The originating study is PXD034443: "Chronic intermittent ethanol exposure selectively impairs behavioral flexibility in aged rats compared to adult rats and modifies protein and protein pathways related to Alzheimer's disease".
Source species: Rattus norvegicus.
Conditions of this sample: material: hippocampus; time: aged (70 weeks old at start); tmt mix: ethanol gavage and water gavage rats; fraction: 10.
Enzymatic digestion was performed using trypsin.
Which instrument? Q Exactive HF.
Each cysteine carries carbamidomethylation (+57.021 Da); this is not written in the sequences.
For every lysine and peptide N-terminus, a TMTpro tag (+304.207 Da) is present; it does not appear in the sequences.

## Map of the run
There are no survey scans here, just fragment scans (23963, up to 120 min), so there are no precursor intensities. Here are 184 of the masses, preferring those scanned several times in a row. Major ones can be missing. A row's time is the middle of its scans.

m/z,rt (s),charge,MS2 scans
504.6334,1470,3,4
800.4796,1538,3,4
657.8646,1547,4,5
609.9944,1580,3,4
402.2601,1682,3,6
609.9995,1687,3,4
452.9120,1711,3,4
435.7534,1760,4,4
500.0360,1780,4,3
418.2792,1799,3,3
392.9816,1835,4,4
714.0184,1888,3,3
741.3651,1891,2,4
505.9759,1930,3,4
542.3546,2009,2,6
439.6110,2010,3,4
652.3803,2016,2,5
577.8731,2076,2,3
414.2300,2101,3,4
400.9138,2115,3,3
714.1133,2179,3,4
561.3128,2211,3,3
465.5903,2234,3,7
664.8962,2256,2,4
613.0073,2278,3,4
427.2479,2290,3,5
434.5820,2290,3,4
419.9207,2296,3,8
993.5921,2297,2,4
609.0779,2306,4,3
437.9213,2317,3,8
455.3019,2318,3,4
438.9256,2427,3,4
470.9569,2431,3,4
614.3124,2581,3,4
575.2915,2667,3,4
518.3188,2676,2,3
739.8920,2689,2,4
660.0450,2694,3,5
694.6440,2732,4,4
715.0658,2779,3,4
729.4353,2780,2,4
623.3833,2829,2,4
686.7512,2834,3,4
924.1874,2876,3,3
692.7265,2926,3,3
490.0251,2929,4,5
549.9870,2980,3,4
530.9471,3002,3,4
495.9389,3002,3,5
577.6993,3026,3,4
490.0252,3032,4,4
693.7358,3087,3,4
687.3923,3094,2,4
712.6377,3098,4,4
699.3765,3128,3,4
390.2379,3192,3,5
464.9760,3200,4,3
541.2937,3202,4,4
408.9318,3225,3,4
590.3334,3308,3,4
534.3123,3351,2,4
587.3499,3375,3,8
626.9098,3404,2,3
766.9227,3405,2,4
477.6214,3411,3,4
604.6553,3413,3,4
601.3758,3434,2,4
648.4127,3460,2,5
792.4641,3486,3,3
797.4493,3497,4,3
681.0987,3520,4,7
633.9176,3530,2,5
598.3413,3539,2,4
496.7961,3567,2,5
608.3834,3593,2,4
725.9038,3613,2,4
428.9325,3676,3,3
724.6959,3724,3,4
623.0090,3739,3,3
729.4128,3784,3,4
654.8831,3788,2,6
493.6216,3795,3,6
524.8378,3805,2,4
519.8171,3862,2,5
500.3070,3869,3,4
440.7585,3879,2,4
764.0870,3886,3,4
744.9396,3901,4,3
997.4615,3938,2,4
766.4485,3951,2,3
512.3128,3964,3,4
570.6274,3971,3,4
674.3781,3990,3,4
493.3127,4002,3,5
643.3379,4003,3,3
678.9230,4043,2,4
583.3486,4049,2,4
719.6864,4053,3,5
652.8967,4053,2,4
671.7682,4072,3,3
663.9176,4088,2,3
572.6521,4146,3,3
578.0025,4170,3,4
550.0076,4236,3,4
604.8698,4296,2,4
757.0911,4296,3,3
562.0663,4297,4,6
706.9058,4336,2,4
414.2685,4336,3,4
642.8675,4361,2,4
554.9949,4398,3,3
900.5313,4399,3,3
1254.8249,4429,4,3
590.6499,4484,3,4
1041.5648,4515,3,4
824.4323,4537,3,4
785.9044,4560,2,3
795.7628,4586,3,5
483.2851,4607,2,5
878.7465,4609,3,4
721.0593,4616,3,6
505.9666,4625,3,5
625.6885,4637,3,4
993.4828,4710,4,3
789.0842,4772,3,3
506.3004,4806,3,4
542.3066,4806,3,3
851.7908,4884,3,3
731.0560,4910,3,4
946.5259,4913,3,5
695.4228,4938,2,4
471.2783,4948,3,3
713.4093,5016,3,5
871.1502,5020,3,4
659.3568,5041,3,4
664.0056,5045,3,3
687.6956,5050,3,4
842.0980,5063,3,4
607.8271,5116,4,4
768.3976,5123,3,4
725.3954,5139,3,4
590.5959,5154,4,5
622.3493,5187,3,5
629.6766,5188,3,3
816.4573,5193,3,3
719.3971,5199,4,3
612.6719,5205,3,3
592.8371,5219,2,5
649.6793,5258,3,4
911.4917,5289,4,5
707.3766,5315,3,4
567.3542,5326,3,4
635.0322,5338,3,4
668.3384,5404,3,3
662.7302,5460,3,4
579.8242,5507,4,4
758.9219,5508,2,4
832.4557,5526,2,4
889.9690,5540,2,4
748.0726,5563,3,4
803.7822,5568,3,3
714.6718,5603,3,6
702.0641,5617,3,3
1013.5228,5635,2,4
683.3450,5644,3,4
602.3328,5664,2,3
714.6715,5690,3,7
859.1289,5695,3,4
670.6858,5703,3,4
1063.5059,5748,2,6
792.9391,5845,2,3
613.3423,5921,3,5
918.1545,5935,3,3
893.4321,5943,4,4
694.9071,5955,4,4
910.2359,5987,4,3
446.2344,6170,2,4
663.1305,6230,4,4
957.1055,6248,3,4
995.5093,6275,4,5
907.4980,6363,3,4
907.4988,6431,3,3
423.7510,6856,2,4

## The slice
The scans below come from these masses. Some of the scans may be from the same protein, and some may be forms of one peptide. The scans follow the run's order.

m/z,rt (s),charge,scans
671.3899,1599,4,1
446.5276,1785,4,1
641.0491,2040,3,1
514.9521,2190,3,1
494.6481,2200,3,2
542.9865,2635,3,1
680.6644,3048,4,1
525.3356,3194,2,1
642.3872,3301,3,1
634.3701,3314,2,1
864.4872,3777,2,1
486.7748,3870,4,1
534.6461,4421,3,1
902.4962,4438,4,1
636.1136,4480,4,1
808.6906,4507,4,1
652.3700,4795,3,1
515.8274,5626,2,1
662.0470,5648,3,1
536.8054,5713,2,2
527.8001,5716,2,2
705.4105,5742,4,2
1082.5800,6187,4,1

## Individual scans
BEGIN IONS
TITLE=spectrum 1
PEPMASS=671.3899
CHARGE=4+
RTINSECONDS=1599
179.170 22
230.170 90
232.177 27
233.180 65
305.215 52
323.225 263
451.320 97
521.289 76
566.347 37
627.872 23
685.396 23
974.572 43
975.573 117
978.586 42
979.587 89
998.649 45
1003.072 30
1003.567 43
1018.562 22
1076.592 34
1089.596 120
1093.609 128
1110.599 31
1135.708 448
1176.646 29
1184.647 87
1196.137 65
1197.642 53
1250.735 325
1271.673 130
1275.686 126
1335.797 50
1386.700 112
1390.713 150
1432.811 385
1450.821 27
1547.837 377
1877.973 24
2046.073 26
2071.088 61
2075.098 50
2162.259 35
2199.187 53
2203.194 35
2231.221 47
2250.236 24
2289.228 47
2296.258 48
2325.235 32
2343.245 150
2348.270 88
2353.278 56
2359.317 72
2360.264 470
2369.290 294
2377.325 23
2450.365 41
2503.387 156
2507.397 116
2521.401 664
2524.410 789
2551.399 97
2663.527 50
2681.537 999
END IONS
Peaks accounted for: none made
Candidates, best first: unknown

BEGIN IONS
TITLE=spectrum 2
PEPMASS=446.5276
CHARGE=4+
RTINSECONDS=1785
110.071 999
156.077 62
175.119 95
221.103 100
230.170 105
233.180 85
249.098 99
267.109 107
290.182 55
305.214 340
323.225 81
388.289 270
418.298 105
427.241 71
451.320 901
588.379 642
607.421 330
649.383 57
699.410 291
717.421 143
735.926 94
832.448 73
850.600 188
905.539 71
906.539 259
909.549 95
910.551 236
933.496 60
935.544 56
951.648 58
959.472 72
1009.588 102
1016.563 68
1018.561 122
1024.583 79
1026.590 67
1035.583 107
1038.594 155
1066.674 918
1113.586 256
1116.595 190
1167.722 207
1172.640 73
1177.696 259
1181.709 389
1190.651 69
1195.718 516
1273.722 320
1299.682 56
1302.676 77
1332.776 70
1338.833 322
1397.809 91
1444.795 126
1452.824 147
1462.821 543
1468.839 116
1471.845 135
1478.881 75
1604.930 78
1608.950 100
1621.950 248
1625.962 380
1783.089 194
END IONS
Peaks accounted for:
451.320 y1 +K
588.379 y2 +H
717.421 y3 +E
832.448 y4 +D
933.496 y5 +T
418.298 b1 +L
850.600 b2 +K
951.648 b3 +T
1066.674 b4 +D
1195.718 b5 +E
1332.776 b6 +H
699.410 y3-H2O
1177.696 b5-H2O
1167.722 a5
1783.089 parent
249.098 int(EH-H2O)
267.109 int(EH)
649.383 int(KTD)
110.071 imm H
305.214 tag ion
Candidates, best first:
- LKTDEHK [0.99]
Protein: AN1-type zinc finger protein 1 (Zfand1, A6IH39)

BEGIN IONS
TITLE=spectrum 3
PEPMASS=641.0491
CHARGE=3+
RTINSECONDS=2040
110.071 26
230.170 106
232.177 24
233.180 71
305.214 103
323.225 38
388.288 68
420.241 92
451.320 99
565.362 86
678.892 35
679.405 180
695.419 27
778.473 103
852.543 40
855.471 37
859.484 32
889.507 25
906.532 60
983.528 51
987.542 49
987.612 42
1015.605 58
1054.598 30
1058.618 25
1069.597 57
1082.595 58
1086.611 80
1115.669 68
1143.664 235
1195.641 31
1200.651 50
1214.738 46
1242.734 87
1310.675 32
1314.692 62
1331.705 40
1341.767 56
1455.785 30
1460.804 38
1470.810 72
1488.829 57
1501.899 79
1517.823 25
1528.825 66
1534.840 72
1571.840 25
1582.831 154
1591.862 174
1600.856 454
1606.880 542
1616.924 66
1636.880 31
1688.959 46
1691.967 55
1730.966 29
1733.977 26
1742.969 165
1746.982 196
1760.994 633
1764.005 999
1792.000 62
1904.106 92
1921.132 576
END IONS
Peaks accounted for:
451.320 y1 +K
565.362 y2 +N
679.405 y3 +N
778.473 y4 +V
906.532 y5 +Q
1069.597 y6 +Y
1501.899 y7 +K
420.241 b1 +D
852.543 b2 +K
1015.605 b3 +Y
1143.664 b4 +Q
1242.734 b5 +V
678.892 b6++ +N
1470.810 b7 +N
889.507 y5-NH3
987.612 a3
1115.669 a4
1214.738 a5
1921.132 parent
305.214 tag ion
Candidates, best first:
- DKYQVNNK [0.99]
Protein: Phospholipase A and acyltransferase 3 (Plaat3, P53817)

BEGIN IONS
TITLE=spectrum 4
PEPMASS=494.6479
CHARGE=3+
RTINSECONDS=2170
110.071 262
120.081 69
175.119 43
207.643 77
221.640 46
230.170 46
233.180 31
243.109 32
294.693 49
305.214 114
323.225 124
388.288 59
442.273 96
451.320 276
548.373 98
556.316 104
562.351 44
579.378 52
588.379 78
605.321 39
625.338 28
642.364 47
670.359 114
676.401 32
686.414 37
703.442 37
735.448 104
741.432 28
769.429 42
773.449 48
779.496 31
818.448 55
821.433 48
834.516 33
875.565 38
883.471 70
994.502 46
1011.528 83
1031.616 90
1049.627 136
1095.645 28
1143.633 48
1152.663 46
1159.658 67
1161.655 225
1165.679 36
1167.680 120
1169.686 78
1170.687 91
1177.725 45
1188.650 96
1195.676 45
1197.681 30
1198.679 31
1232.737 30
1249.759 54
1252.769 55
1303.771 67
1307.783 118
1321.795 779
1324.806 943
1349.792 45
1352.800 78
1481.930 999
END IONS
Peaks accounted for:
451.320 y1 +K
579.378 y2 +Q
779.496 y4 +SL
703.442 b3 +RIE
1031.616 b6 +SLQ
562.351 y2-NH3
686.414 b3-NH3
773.449 b4-NH3
1481.930 parent
305.214 tag ion
Candidates, best first:
- RIESLQK [0.55]
- RLESIQK [0.30]
Protein: Junction mediating and regulatory protein, p53 cofactor (Jmy, M0R8J3)

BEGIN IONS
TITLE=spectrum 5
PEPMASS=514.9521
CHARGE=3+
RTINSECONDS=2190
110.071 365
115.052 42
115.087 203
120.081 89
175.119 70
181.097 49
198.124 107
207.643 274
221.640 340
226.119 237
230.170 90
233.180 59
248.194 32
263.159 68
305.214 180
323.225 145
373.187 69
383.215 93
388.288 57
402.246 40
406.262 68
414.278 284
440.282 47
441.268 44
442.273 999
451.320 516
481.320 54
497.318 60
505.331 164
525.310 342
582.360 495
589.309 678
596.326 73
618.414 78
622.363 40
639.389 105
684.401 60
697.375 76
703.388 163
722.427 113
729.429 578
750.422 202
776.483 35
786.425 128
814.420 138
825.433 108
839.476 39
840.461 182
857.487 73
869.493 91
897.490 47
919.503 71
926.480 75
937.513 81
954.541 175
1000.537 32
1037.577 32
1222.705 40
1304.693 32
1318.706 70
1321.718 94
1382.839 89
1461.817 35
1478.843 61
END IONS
Peaks accounted for:
451.320 y1 +K
582.360 y2 +M
729.429 y3 +F
857.487 y4 +Q
954.541 y5 +P
442.273 b1 +H
221.640 b1++
589.309 b2 +M[Oxidation]
814.420 b4 +PQ
839.476 y4-H2O
840.461 y4-NH3
937.513 y5-NH3
1037.577 y6-CH4SO
525.310 b2-CH4SO
622.363 b3-CH4SO
750.422 b4-CH4SO
897.490 b5-CH4SO
414.278 a1
786.425 a4
198.124 int(PQ-CO)
226.119 int(PQ)
373.187 int(PQF)
110.071 imm H
120.081 imm F
305.214 tag ion
Candidates, best first:
- HM[Oxidation]PQFMK [0.99]
Protein: Oligoribonuclease, mitochondrial (Rexo2, Q5U1X1)

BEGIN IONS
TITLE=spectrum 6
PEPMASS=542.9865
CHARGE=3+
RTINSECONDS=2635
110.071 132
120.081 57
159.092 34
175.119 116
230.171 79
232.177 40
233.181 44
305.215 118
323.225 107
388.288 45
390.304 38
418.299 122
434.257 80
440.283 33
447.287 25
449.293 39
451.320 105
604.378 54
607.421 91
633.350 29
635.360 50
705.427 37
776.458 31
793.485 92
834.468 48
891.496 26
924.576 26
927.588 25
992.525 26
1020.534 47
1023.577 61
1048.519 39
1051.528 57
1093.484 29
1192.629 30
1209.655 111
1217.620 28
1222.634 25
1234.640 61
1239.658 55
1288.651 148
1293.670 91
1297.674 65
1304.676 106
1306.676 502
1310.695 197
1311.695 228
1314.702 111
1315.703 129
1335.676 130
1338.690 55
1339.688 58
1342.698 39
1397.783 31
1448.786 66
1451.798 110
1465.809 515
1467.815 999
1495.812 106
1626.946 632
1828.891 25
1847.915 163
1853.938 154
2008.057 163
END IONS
Peaks accounted for:
175.119 y1 +R
607.421 y2 +K
793.485 y4 +GE
1023.577 y6 +TE
1209.655 y7 +W
418.299 b1 +L
604.378 b2 +W
705.427 b3 +T
834.468 b4 +E
891.496 b5 +G
1020.534 b6 +E
776.458 y4-NH3
1192.629 y7-NH3
390.304 a1
1626.946 parent
159.092 imm W
305.215 tag ion
Candidates, best first:
- LWTEGEKR [0.90]
Protein: Teneurin transmembrane protein 3 (Tenm3, A0ABK0M886)

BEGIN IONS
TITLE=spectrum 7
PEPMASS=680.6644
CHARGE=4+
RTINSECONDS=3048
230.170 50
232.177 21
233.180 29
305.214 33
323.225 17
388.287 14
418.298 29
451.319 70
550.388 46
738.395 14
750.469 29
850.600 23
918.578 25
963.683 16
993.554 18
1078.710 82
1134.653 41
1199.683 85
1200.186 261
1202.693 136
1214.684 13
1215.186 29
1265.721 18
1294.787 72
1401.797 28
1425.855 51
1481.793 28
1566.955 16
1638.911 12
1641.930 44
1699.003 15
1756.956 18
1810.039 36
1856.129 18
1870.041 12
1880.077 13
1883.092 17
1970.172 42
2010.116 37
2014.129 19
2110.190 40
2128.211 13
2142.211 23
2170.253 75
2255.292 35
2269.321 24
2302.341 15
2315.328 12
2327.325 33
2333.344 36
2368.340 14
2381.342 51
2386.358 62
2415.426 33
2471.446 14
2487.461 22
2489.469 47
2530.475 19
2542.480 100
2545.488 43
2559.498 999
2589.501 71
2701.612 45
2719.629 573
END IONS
Peaks accounted for:
451.319 y1 +K
550.388 y2 +V
750.469 y4 +AE
993.554 y6 +EN
1425.855 y7 +K
1641.930 y9 +TD
1756.956 y10 +D
1870.041 y11 +I
2302.341 y12 +K
418.298 b1 +L
850.600 b2 +K
963.683 b3 +I
1078.710 b4 +D
1294.787 b6 +TD
1856.129 b8 +KE
1970.172 b9 +N
2170.253 b11 +AE
2269.321 b12 +V
2719.629 parent
305.214 tag ion
Candidates, best first:
- LKIDTDKENAEVK [0.99]
Protein: Kinectin 1 (Ktn1, A0A8I6A4W2)

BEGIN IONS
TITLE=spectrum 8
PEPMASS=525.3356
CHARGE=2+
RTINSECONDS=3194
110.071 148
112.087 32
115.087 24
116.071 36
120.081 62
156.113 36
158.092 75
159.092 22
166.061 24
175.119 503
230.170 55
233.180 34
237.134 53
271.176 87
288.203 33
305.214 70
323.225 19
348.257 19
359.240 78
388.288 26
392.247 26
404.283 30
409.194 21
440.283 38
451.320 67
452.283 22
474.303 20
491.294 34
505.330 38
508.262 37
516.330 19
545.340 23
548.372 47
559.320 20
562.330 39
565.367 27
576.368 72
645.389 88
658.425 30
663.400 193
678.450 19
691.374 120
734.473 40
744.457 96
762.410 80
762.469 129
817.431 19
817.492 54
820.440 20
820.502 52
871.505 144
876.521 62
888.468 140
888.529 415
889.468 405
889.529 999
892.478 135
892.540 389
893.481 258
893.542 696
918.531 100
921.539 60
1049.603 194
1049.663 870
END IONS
Peaks accounted for:
175.119 y1 +R
288.203 y2 +I
474.303 y4 +SV
545.340 y5 +A
658.425 y6 +L
392.247 b1 +S
505.330 b2 +L
576.368 b3 +A
663.400 b4 +S
762.469 b5 +V
158.092 y1-NH3
271.176 y2-NH3
645.389 b4-H2O
744.457 b5-H2O
548.372 a3
734.473 a5
516.330 parent-H2O++
1049.663 parent
112.087 imm R-NH3
305.214 tag ion
Candidates, best first:
- SLASVIR [0.99]
Protein: Teneurin transmembrane protein 3 (Tenm3, A0ABK0M886)

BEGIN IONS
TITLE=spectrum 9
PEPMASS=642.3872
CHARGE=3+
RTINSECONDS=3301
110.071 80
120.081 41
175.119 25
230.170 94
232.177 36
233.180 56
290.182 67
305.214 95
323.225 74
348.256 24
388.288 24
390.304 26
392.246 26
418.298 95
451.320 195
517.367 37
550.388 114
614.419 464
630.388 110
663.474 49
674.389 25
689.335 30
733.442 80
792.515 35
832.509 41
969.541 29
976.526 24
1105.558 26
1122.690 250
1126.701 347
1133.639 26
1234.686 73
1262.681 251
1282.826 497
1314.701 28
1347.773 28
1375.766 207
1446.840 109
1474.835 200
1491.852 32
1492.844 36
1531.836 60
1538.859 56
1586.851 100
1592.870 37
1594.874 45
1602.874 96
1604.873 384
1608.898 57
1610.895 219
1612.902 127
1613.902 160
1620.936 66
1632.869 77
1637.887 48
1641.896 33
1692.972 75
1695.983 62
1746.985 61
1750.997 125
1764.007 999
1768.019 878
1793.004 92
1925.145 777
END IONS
Peaks accounted for:
451.320 y1 +K
550.388 y2 +V
663.474 y3 +L
792.515 y4 +E
392.246 b1 +S
1133.639 b7
1262.681 b8 +E
1375.766 b9 +L
1474.835 b10 +V
630.388 b3-NH3
969.541 b6-NH3
1234.686 a8
1347.773 a9
1446.840 a10
1925.145 parent
120.081 imm F
305.214 tag ion
Candidates, best first:
- SVRPQNFELVK [0.90]
Protein: Matrilin-4 (Matn4_predicted, A6JX79)

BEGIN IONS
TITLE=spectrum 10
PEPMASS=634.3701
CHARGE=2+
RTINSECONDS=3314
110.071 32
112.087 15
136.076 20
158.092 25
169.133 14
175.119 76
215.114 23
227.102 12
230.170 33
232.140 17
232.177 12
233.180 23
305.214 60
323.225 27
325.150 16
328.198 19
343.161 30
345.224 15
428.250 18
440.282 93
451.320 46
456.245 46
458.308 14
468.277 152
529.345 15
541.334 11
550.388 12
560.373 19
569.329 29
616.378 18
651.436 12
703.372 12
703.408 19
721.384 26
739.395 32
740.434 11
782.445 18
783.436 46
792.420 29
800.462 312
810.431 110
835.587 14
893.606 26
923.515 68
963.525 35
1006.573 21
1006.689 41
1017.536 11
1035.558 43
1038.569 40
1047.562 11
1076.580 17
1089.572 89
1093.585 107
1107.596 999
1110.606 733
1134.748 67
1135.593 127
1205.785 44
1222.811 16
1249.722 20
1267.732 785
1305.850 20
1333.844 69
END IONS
Peaks accounted for:
175.119 y1 +R
232.140 y2 +G
345.224 y3 +L
458.308 y4 +L
529.345 y5 +A
616.378 y6 +S
703.408 y7 +S
800.462 y8 +P
468.277 b1 +Y
739.395 b4 +PSS
810.431 b5 +A
923.515 b6 +L
158.092 y1-NH3
215.114 y2-NH3
328.198 y3-NH3
782.445 y8-H2O
783.436 y8-NH3
721.384 b4-H2O
792.420 b5-H2O
440.282 a1
1267.732 parent
343.161 int(PSSA)
456.245 int(PSSAL)
569.329 int(PSSALL)
112.087 imm R-NH3
136.076 imm Y
305.214 tag ion
Candidates, best first:
- YPSSALLGR [0.99]
Protein: Reticulon-3 (Rtn3, Q6RJR6)

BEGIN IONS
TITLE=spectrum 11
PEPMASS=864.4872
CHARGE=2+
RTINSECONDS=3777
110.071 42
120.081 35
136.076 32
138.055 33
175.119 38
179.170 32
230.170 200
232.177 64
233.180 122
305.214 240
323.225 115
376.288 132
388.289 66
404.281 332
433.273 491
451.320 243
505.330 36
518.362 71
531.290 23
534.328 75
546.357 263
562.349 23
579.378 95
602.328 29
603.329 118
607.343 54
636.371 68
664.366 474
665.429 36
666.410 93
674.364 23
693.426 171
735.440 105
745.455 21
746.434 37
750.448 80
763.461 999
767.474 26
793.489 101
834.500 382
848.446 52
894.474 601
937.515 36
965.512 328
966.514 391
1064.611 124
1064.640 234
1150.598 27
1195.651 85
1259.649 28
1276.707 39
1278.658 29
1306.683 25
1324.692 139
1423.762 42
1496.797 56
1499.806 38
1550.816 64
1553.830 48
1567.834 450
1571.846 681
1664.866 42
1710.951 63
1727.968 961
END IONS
Peaks accounted for:
451.320 y1 +K
579.378 y2 +Q
666.410 y3 +S
763.461 y4 +P
834.500 y5 +A
1064.611 y7 +VM
1195.651 y8 +M
1324.692 y9 +E
404.281 b1 +V
664.366 b3 +EM
894.474 b5 +VM
965.512 b6 +A
562.349 y2-NH3
745.455 y4-H2O
746.434 y4-NH3
1306.683 y9-H2O
1259.649 b9-H2O
376.288 a1
505.330 a2
636.371 a3
937.515 a6
1727.968 parent
305.214 tag ion
966.514 b6 iso1
Candidates, best first:
- VEMVMAPSQK [0.99]
Protein: Kinectin 1 (Ktn1, A0A8I6A4W2)

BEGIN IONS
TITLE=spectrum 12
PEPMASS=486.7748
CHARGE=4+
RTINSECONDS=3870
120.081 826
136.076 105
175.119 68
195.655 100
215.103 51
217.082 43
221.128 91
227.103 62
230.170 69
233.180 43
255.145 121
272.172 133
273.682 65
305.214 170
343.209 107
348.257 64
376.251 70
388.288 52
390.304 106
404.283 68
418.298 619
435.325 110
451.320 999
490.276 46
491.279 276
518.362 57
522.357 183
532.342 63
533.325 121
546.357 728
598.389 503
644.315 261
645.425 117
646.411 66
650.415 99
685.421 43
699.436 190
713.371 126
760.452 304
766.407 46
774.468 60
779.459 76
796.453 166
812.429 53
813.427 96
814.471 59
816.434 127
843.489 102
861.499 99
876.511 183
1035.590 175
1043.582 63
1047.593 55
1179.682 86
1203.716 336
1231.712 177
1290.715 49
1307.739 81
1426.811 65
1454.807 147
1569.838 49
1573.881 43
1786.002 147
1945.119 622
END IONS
Peaks accounted for:
175.119 y1 +R
272.172 y2 +P
343.209 y3 +A
490.276 y4 +F
713.371 y7 +PS[Dehydrated]G
376.251 b1 +A
491.279 b2 +D
766.407 b4 +FQ
1035.590 b6 +LR
1231.712 b8 +PV
1454.807 b11 +PS[Dehydrated]G
255.145 y2-NH3
1047.593 y10-H2O
348.257 a1
1203.716 a8
1426.811 a11
120.081 imm F
305.214 tag ion
Candidates, best first:
- ADFQLRPVPS[Dehydrated]GFAPR [0.85]
Protein: Protein tweety homolog 1 (Ttyh1, P0C5X8)

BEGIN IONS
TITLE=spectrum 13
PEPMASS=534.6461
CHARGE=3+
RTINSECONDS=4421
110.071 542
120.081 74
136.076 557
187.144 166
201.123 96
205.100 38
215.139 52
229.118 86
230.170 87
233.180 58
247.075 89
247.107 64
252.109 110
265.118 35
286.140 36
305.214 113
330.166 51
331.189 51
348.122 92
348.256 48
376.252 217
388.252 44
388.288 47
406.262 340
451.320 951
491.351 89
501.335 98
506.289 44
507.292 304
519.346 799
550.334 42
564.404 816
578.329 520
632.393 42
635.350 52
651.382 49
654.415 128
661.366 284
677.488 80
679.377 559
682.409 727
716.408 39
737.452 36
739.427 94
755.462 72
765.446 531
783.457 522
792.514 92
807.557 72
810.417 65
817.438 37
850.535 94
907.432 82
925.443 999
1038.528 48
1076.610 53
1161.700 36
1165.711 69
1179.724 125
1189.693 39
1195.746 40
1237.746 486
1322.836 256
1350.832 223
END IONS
Peaks accounted for:
451.320 y1 +K
564.404 y2 +I
677.488 y3 +I
792.514 y4 +D
376.252 b1 +A
507.292 b2 +M
578.329 b3 +A
679.377 b4 +T
810.417 b5 +M
925.443 b6 +D
1038.528 b7 +I
388.252 y4-NH3++
661.366 b4-H2O
907.432 b6-H2O
348.256 a1
550.334 a3
651.382 a4
201.123 int(DI-CO)
229.118 int(DI)
247.075 int(MD)
348.122 int(TMD)
305.214 tag ion
Candidates, best first:
- AMATMDIIK [0.99]
Protein: Succinate--CoA ligase [ADP-forming] subunit beta, mitochondrial (Sucla2, A0A8I6A1U8)

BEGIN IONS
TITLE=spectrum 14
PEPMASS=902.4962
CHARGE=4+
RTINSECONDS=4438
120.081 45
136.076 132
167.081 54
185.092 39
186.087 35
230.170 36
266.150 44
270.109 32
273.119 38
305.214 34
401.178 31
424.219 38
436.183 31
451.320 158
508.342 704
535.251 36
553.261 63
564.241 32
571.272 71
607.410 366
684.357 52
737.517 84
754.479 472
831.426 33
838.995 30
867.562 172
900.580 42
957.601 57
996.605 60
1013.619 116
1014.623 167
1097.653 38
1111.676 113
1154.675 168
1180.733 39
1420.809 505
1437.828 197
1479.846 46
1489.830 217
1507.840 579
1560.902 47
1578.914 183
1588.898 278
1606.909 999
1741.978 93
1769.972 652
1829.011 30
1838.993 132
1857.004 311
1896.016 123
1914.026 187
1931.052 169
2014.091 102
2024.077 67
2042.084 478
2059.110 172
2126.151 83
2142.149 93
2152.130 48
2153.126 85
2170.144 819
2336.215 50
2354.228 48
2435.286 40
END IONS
Peaks accounted for:
451.320 y1 +K
508.342 y2 +G
607.410 y3 +V
754.479 y4 +F
867.562 y5 +I
996.605 y6 +E
1097.653 y7 +T
1154.675 y8 +G
1437.828 y11 +PSV
737.517 b1 +K
900.580 b2 +Y
957.601 b3 +G
1014.623 b4 +G
1111.676 b5 +P
1420.809 b8 +PPD
1507.840 b9 +S
1606.909 b10 +V
1769.972 b11 +Y
1857.004 b12 +S
1914.026 b13 +G
2042.084 b14 +Q
2170.144 b15 +Q
2354.228 b17 +PS
1489.830 b9-H2O
1588.898 b10-H2O
1838.993 b12-H2O
1896.016 b13-H2O
2024.077 b14-H2O
2152.130 b15-H2O
2153.126 b15-NH3
2336.215 b17-H2O
2435.286 b18-H2O
1479.846 a9
1578.914 a10
1741.978 a11
1829.011 a12
2014.091 a14
2142.149 a15
167.081 int(PS-H2O)
185.092 int(PS)
186.087 int(GQ)
273.119 int(SGQ)
401.178 int(SGQQ)
436.183 int(YSGQ)
571.272 int(PSVGTE)
120.081 imm F
136.076 imm Y
305.214 tag ion
Candidates, best first:
- KYGGPPPDSVYSGQQPSVGTEIFVGK [0.99]
Protein: Heterogeneous nuclear ribonucleoprotein Q (Syncrip, M0R735)

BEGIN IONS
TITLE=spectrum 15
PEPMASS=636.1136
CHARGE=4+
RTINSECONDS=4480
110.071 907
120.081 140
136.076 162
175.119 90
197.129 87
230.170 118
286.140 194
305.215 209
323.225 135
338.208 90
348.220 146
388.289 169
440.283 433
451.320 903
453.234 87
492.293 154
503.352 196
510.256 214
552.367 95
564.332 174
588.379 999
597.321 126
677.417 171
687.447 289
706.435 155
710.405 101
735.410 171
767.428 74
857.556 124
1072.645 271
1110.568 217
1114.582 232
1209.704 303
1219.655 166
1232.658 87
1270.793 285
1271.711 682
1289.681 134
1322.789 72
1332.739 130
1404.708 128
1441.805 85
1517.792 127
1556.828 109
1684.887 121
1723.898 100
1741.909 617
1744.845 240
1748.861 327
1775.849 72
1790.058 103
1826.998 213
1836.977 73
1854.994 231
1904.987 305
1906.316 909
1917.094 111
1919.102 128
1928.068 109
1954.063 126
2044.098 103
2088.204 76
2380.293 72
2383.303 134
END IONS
Peaks accounted for:
451.320 y1 +K
588.379 y2 +H
687.447 y3 +V
857.556 y5 +GI
1072.645 y7 +SQ
1209.704 y8 +H
1322.789 y9 +L
1219.655 b8
1332.739 b9 +L
735.410 b10++ +H
1556.828 b11 +S
1684.887 b12 +Q
1741.909 b13 +G
1854.994 b14 +I
1954.063 b15 +V
1723.898 b13-H2O
1836.977 b14-H2O
1826.998 a14
286.140 int(IDG)
110.071 imm H
136.076 imm Y
305.215 tag ion
Candidates, best first:
- Q[Ammonia-loss]LIDGLEYLHSQGIVHK [0.65]
Protein: Serine/threonine-protein kinase STK11 (Stk11, D4AE59), if the peptide is right

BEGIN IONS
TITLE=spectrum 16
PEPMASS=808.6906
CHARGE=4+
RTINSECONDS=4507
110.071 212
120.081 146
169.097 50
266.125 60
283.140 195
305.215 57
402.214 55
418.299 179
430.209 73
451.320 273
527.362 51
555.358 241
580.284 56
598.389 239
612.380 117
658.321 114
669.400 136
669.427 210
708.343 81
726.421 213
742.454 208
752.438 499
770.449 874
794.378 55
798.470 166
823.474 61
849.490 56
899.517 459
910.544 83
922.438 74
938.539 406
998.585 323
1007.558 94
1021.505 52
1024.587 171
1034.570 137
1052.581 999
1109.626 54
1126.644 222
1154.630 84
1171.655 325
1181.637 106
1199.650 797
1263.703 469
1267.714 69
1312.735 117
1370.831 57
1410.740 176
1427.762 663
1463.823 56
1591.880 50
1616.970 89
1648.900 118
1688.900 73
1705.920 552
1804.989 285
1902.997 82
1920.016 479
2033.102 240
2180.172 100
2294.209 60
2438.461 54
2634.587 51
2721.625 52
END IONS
Peaks accounted for:
451.320 y1 +K
598.389 y2 +F
669.427 y3 +A
798.470 y4 +E
899.517 y5 +T
998.585 y6 +V
1126.644 y7 +Q
1263.703 y8 +H
1463.823 y10 +TV
1591.880 y12 +GA
1648.900 y13 +G
1705.920 y14 +G
1804.989 y15 +V
1920.016 y16 +D
2033.102 y17 +L
2180.172 y18 +F
2294.209 y19 +N
418.299 b1 +L
555.358 b2 +H
612.380 b3 +G
669.400 b4 +G
770.449 b5 +T
938.539 b7 +PA
1052.581 b8 +N
1199.650 b9 +F
1312.735 b10 +L
1427.762 b11 +D
1109.626 y7-NH3
1688.900 y14-NH3
1902.997 y16-NH3
752.438 b5-H2O
849.490 b6-H2O
1034.570 b8-H2O
1181.637 b9-H2O
1410.740 b11-NH3
527.362 a2
742.454 a5
910.544 a7
1024.587 a8
1171.655 a9
169.097 int(PA)
266.125 int(HQ)
283.140 int(PAN)
430.209 int(PANF)
658.321 int(PANFLD)
110.071 imm H
120.081 imm F
305.215 tag ion
Candidates, best first:
- LHGGTPANFLDVGGGATVHQVTEAFK [0.99]
Protein: Succinate--CoA ligase [ADP-forming] subunit beta, mitochondrial (Sucla2, A0A8I6A1U8)

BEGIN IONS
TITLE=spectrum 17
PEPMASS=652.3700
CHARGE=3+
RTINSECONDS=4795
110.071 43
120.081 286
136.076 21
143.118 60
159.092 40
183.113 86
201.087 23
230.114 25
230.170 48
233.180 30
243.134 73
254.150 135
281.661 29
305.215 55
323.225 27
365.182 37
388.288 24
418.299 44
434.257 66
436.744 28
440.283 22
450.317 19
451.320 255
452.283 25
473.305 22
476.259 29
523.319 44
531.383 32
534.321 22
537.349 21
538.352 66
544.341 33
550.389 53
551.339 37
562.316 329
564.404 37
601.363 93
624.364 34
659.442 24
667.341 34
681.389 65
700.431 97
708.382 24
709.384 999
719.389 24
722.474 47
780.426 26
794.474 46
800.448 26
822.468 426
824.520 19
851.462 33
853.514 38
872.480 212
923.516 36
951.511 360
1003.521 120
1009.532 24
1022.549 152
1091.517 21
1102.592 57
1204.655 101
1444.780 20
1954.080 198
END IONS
Peaks accounted for:
451.320 y1 +K
550.389 y2 +V
722.474 y4 +AT
853.514 y5 +M
473.305 b2 +PA
544.341 b3 +A
601.363 b4 +G
700.431 b5 +V
872.480 b7 +GD
1003.521 b8 +M
1102.592 b9 +V
305.215 tag ion
Candidates, best first:
- PAAGVGDMVMATVK [0.99]
Protein: Large ribosomal subunit protein uL14 (Rpl23, P62832)

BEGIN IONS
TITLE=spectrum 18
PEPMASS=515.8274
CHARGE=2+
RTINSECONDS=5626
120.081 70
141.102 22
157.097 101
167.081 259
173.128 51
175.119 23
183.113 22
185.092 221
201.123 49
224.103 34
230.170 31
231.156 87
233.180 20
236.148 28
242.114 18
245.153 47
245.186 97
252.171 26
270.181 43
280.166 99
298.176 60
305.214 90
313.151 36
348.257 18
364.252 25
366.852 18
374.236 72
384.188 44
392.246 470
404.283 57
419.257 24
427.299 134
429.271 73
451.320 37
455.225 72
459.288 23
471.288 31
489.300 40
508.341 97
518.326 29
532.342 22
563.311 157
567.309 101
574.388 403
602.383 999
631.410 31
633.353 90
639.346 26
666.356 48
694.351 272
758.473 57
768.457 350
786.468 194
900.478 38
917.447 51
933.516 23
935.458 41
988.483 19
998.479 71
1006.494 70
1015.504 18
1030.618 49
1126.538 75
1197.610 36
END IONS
Peaks accounted for:
245.186 y2 +LL
429.271 y4 +PS
392.246 b1 +S
489.300 b2 +P
602.383 b3 +L
786.468 b5 +PS
471.288 b2-H2O
768.457 b5-H2O
364.252 a1
574.388 a3
758.473 a5
157.097 int(PS-CO)
167.081 int(PS-H2O)
173.128 int(SL-CO)
183.113 int(SL-H2O)
185.092 int(PS)
201.123 int(SL)
280.166 int(LPS-H2O)
298.176 int(LPS)
305.214 tag ion
Candidates, best first:
- SPLPSLL [0.80]
- SPIPSIL [0.10]
Protein: Vesicle-associated membrane protein-associated protein A (Vapa, Q9Z270) (or a close relative)

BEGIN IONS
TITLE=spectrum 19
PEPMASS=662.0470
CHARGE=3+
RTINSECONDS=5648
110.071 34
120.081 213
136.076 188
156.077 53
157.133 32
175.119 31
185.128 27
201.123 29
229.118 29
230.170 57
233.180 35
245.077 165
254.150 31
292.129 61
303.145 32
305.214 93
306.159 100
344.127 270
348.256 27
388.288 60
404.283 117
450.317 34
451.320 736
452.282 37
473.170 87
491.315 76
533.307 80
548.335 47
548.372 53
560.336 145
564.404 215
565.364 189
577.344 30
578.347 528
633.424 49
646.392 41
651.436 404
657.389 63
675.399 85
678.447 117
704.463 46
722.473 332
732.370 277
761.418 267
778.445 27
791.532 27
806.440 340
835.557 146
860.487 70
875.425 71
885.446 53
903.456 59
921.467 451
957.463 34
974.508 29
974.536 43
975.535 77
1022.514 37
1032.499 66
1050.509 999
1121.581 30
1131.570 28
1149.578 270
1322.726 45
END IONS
Peaks accounted for:
451.320 y1 +K
564.404 y2 +L
651.436 y3 +S
722.473 y4 +A
835.557 y5 +L
404.283 b1 +V
491.315 b2 +S
578.347 b3 +S
675.399 b4 +P
806.440 b5 +M
921.467 b6 +D
1050.509 b7 +E
1149.578 b8 +V
633.424 y3-H2O
704.463 y4-H2O
560.336 b3-H2O
657.389 b4-H2O
903.456 b6-H2O
1032.499 b7-H2O
1131.570 b8-H2O
778.445 a5
1022.514 a7
1121.581 a8
157.133 int(LA-CO)
185.128 int(LA)
201.123 int(SL)
229.118 int(EV)
245.077 int(DE)
344.127 int(PMD)
473.170 int(PMDE)
305.214 tag ion
Candidates, best first:
- VSSPMDEVLASLK [0.99]
Protein: Junction mediating and regulatory protein, p53 cofactor (Jmy, M0R8J3)

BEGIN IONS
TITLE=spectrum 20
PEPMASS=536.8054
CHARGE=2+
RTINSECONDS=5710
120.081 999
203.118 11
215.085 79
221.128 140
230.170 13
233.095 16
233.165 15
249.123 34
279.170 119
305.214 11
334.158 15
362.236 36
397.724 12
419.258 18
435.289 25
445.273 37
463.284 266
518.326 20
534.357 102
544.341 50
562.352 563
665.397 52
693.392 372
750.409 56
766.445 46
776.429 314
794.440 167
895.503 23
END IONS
Peaks accounted for:
279.170 y2 +FL
362.236 b1 +G
463.284 b2 +T
562.352 b3 +V
693.392 b4 +M
794.440 b5 +T
445.273 b2-H2O
544.341 b3-H2O
776.429 b5-H2O
435.289 a2
534.357 a3
665.397 a4
766.445 a5
215.085 int(MT-H2O)
221.128 int(TF-CO)
233.095 int(MT)
249.123 int(TF)
120.081 imm F
305.214 tag ion
Candidates, best first:
- GTVMTFL [0.99]
Protein: D-dopachrome decarboxylase (Ddt, P80254)

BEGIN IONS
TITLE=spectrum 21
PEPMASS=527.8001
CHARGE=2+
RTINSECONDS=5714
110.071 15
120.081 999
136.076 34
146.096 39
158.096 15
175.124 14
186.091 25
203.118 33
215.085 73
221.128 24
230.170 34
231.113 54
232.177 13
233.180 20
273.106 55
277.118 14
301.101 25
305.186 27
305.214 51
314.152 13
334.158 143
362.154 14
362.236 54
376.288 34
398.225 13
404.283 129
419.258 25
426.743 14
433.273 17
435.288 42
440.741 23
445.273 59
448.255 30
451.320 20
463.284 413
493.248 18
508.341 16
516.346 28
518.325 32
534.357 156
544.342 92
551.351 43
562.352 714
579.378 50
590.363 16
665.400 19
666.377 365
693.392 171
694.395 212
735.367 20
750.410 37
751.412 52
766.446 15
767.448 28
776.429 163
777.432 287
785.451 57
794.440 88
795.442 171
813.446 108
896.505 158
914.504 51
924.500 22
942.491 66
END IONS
Peaks accounted for:
493.248 y4
362.236 b1 +G
463.284 b2 +T
562.352 b3 +V
693.392 b4 +M
776.429 b5 +T[Dehydrated]
445.273 b2-H2O
544.342 b3-H2O
435.288 a2
534.357 a3
665.400 a4
203.118 int(T[Dehydrated]F-CO)
215.085 int(MT[Dehydrated])
231.113 int(T[Dehydrated]F)
314.152 int(VMT[Dehydrated])
362.154 int(MT[Dehydrated]F)
120.081 imm F
305.214 tag ion
Candidates, best first:
- GTVMT[Dehydrated]FL [0.30]
Protein: D-dopachrome decarboxylase (Ddt, P80254), if the peptide is right

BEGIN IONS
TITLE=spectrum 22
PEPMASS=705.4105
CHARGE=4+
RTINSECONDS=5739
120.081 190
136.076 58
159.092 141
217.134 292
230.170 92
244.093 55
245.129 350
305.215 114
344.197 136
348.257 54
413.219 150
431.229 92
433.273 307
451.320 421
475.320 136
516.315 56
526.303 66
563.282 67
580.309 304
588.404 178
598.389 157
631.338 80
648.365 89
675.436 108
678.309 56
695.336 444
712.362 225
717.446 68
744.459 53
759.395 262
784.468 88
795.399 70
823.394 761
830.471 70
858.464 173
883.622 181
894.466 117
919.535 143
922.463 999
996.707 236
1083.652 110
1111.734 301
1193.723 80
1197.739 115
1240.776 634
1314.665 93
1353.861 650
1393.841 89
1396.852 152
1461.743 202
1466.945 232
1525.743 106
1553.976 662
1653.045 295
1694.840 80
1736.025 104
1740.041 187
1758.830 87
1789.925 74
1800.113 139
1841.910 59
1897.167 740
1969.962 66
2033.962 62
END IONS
Peaks accounted for:
451.320 y1 +K
883.622 y2 +K
996.707 y3 +L
1111.734 y4 +D
1240.776 y5 +E
1353.861 y6 +I
1466.945 y7 +L
1553.976 y8 +S
1653.045 y9 +V
1800.113 y10 +F
1897.167 y11 +P
433.273 b1 +Q
580.309 b2 +M[Oxidation]
695.336 b3 +D
823.394 b4 +Q
922.463 b5 +V
563.282 b2-NH3
631.338 b3-CH4SO
678.309 b3-NH3
759.395 b4-CH4SO
858.464 b5-CH4SO
795.399 a4
894.466 a5
217.134 int(PF-CO)
244.093 int(DQ)
245.129 int(PF)
344.197 int(VPF)
431.229 int(PFVS)
120.081 imm F
305.215 tag ion
Candidates, best first:
- QM[Oxidation]DQVPFVSLIEDLKK [0.99]
Protein: Kinectin 1 (Ktn1, A0A8I6A4W2)

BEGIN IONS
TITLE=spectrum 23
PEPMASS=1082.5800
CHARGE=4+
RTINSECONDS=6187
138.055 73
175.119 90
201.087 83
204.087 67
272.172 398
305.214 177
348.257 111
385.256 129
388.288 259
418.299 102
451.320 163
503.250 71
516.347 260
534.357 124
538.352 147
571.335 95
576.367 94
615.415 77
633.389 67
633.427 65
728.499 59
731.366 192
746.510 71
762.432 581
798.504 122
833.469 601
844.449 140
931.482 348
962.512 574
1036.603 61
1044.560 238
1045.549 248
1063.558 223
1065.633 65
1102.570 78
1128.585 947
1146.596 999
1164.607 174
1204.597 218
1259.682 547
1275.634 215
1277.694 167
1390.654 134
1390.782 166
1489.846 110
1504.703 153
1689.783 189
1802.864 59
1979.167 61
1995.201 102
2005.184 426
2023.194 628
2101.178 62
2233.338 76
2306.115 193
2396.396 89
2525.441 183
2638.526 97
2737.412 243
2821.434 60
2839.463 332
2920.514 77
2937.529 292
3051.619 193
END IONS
Peaks accounted for:
175.119 y1 +R
272.172 y2 +P
385.256 y3 +L
571.335 y4 +W
731.366 y5 +C
844.449 y6 +L
931.482 y7 +S
1044.560 y8 +L
1204.597 y9 +C
1275.634 y10 +A
1390.654 y11 +D
1504.703 y12 +N
1689.783 y14 +GQ
1802.864 y15 +L
2737.412 y20
2937.529 y22 +VT
418.299 b1 +L
576.367 b3 +SA
633.389 b4 +G
762.432 b5 +E
833.469 b6 +A
962.512 b7 +E
1063.558 b8 +T
1164.607 b9 +T
1277.694 b10 +L
1390.782 b11 +L
1489.846 b12 +V
2023.194 b14 +TK
2233.338 b16 +PL
2396.396 b17 +Y
2525.441 b18 +E
2638.526 b19 +L
2821.434 y21-NH3
2920.514 y22-NH3
1045.549 b8-H2O
1146.596 b9-H2O
1259.682 b10-H2O
2005.184 b14-H2O
1995.201 a14
201.087 int(EA)
503.250 int(PLYE)
516.347 int(TK-H2O)
534.357 int(TK)
615.415 int(VTK-H2O)
633.427 int(VTK)
746.510 int(LVTK)
305.214 tag ion
Candidates, best first:
- LSAGEAETTLLVTKPLYELGQNDACLSLCWLPR [0.99]
Protein: Meiosis regulator for oocyte development (Mios, D3Z9C0)

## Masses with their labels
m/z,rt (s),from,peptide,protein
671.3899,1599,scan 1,unassigned,-
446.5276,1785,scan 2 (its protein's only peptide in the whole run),LKTDEHK,Zfand1 (rests on one peptide)
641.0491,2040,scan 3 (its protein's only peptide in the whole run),DKYQVNNK,Plaat3 (rests on one peptide)
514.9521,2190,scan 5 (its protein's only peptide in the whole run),HM[Oxidation]PQFMK,Rexo2 (rests on one peptide)
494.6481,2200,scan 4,RIESLQK (I or L uncertain),Jmy
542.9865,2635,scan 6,LWTEGEKR,Tenm3
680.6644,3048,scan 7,LKIDTDKENAEVK,Ktn1
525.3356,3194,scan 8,SLASVIR,Tenm3
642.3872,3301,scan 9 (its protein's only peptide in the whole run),SVRPQNFELVK,Matrilin-4 (A6JX79) (rests on one peptide)
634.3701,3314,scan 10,YPSSALLGR,Rtn3
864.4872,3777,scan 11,VEMVMAPSQK,Ktn1
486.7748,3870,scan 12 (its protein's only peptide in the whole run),ADFQLRPVPS[Dehydrated]GFAPR,Ttyh1 (rests on one peptide)
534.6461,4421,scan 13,AMATMDIIK,Sucla2
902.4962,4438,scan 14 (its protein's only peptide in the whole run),KYGGPPPDSVYSGQQPSVGTEIFVGK,Syncrip (rests on one peptide)
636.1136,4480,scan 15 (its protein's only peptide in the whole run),Q[Ammonia-loss]LIDGLEYLHSQGIVHK (uncertain),"Stk11, if the peptide is right (rests on one peptide)"
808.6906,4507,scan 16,LHGGTPANFLDVGGGATVHQVTEAFK,Sucla2
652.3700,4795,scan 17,PAAGVGDMVMATVK,Rpl23
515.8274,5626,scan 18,SPLPSLL (I or L uncertain),Vapa (or a close relative)
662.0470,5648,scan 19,VSSPMDEVLASLK,Jmy
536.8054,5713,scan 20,GTVMTFL,Ddt
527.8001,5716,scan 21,GTVMT[Dehydrated]FL (only a guess),"Ddt, if the peptide is right"
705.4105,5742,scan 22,QM[Oxidation]DQVPFVSLIEDLKK,Ktn1
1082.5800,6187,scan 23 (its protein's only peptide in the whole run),LSAGEAETTLLVTKPLYELGQNDACLSLCWLPR,Mios (rests on one peptide)

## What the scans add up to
- Scans 4 and 19: 2 peptides of Junction mediating and regulatory protein, p53 cofactor (Jmy, M0R8J3). These scans cover residues 401-407 and 877-889 of its 978 residues.
- Scans 6 and 8: 2 peptides of Teneurin transmembrane protein 3 (Tenm3, A0ABK0M886). These scans cover residues 876-882 and 2670-2677 of its 2720 residues.
- Scans 7, 11 and 22: 3 peptides of Kinectin 1 (Ktn1, A0A8I6A4W2). These scans cover residues 181-190, 273-285 and 788-803 of its 1325 residues.
- Scans 13 and 16: 2 peptides of Succinate--CoA ligase [ADP-forming] subunit beta, mitochondrial (Sucla2, A0A8I6A1U8). These scans cover residues 316-350 of its 451 residues.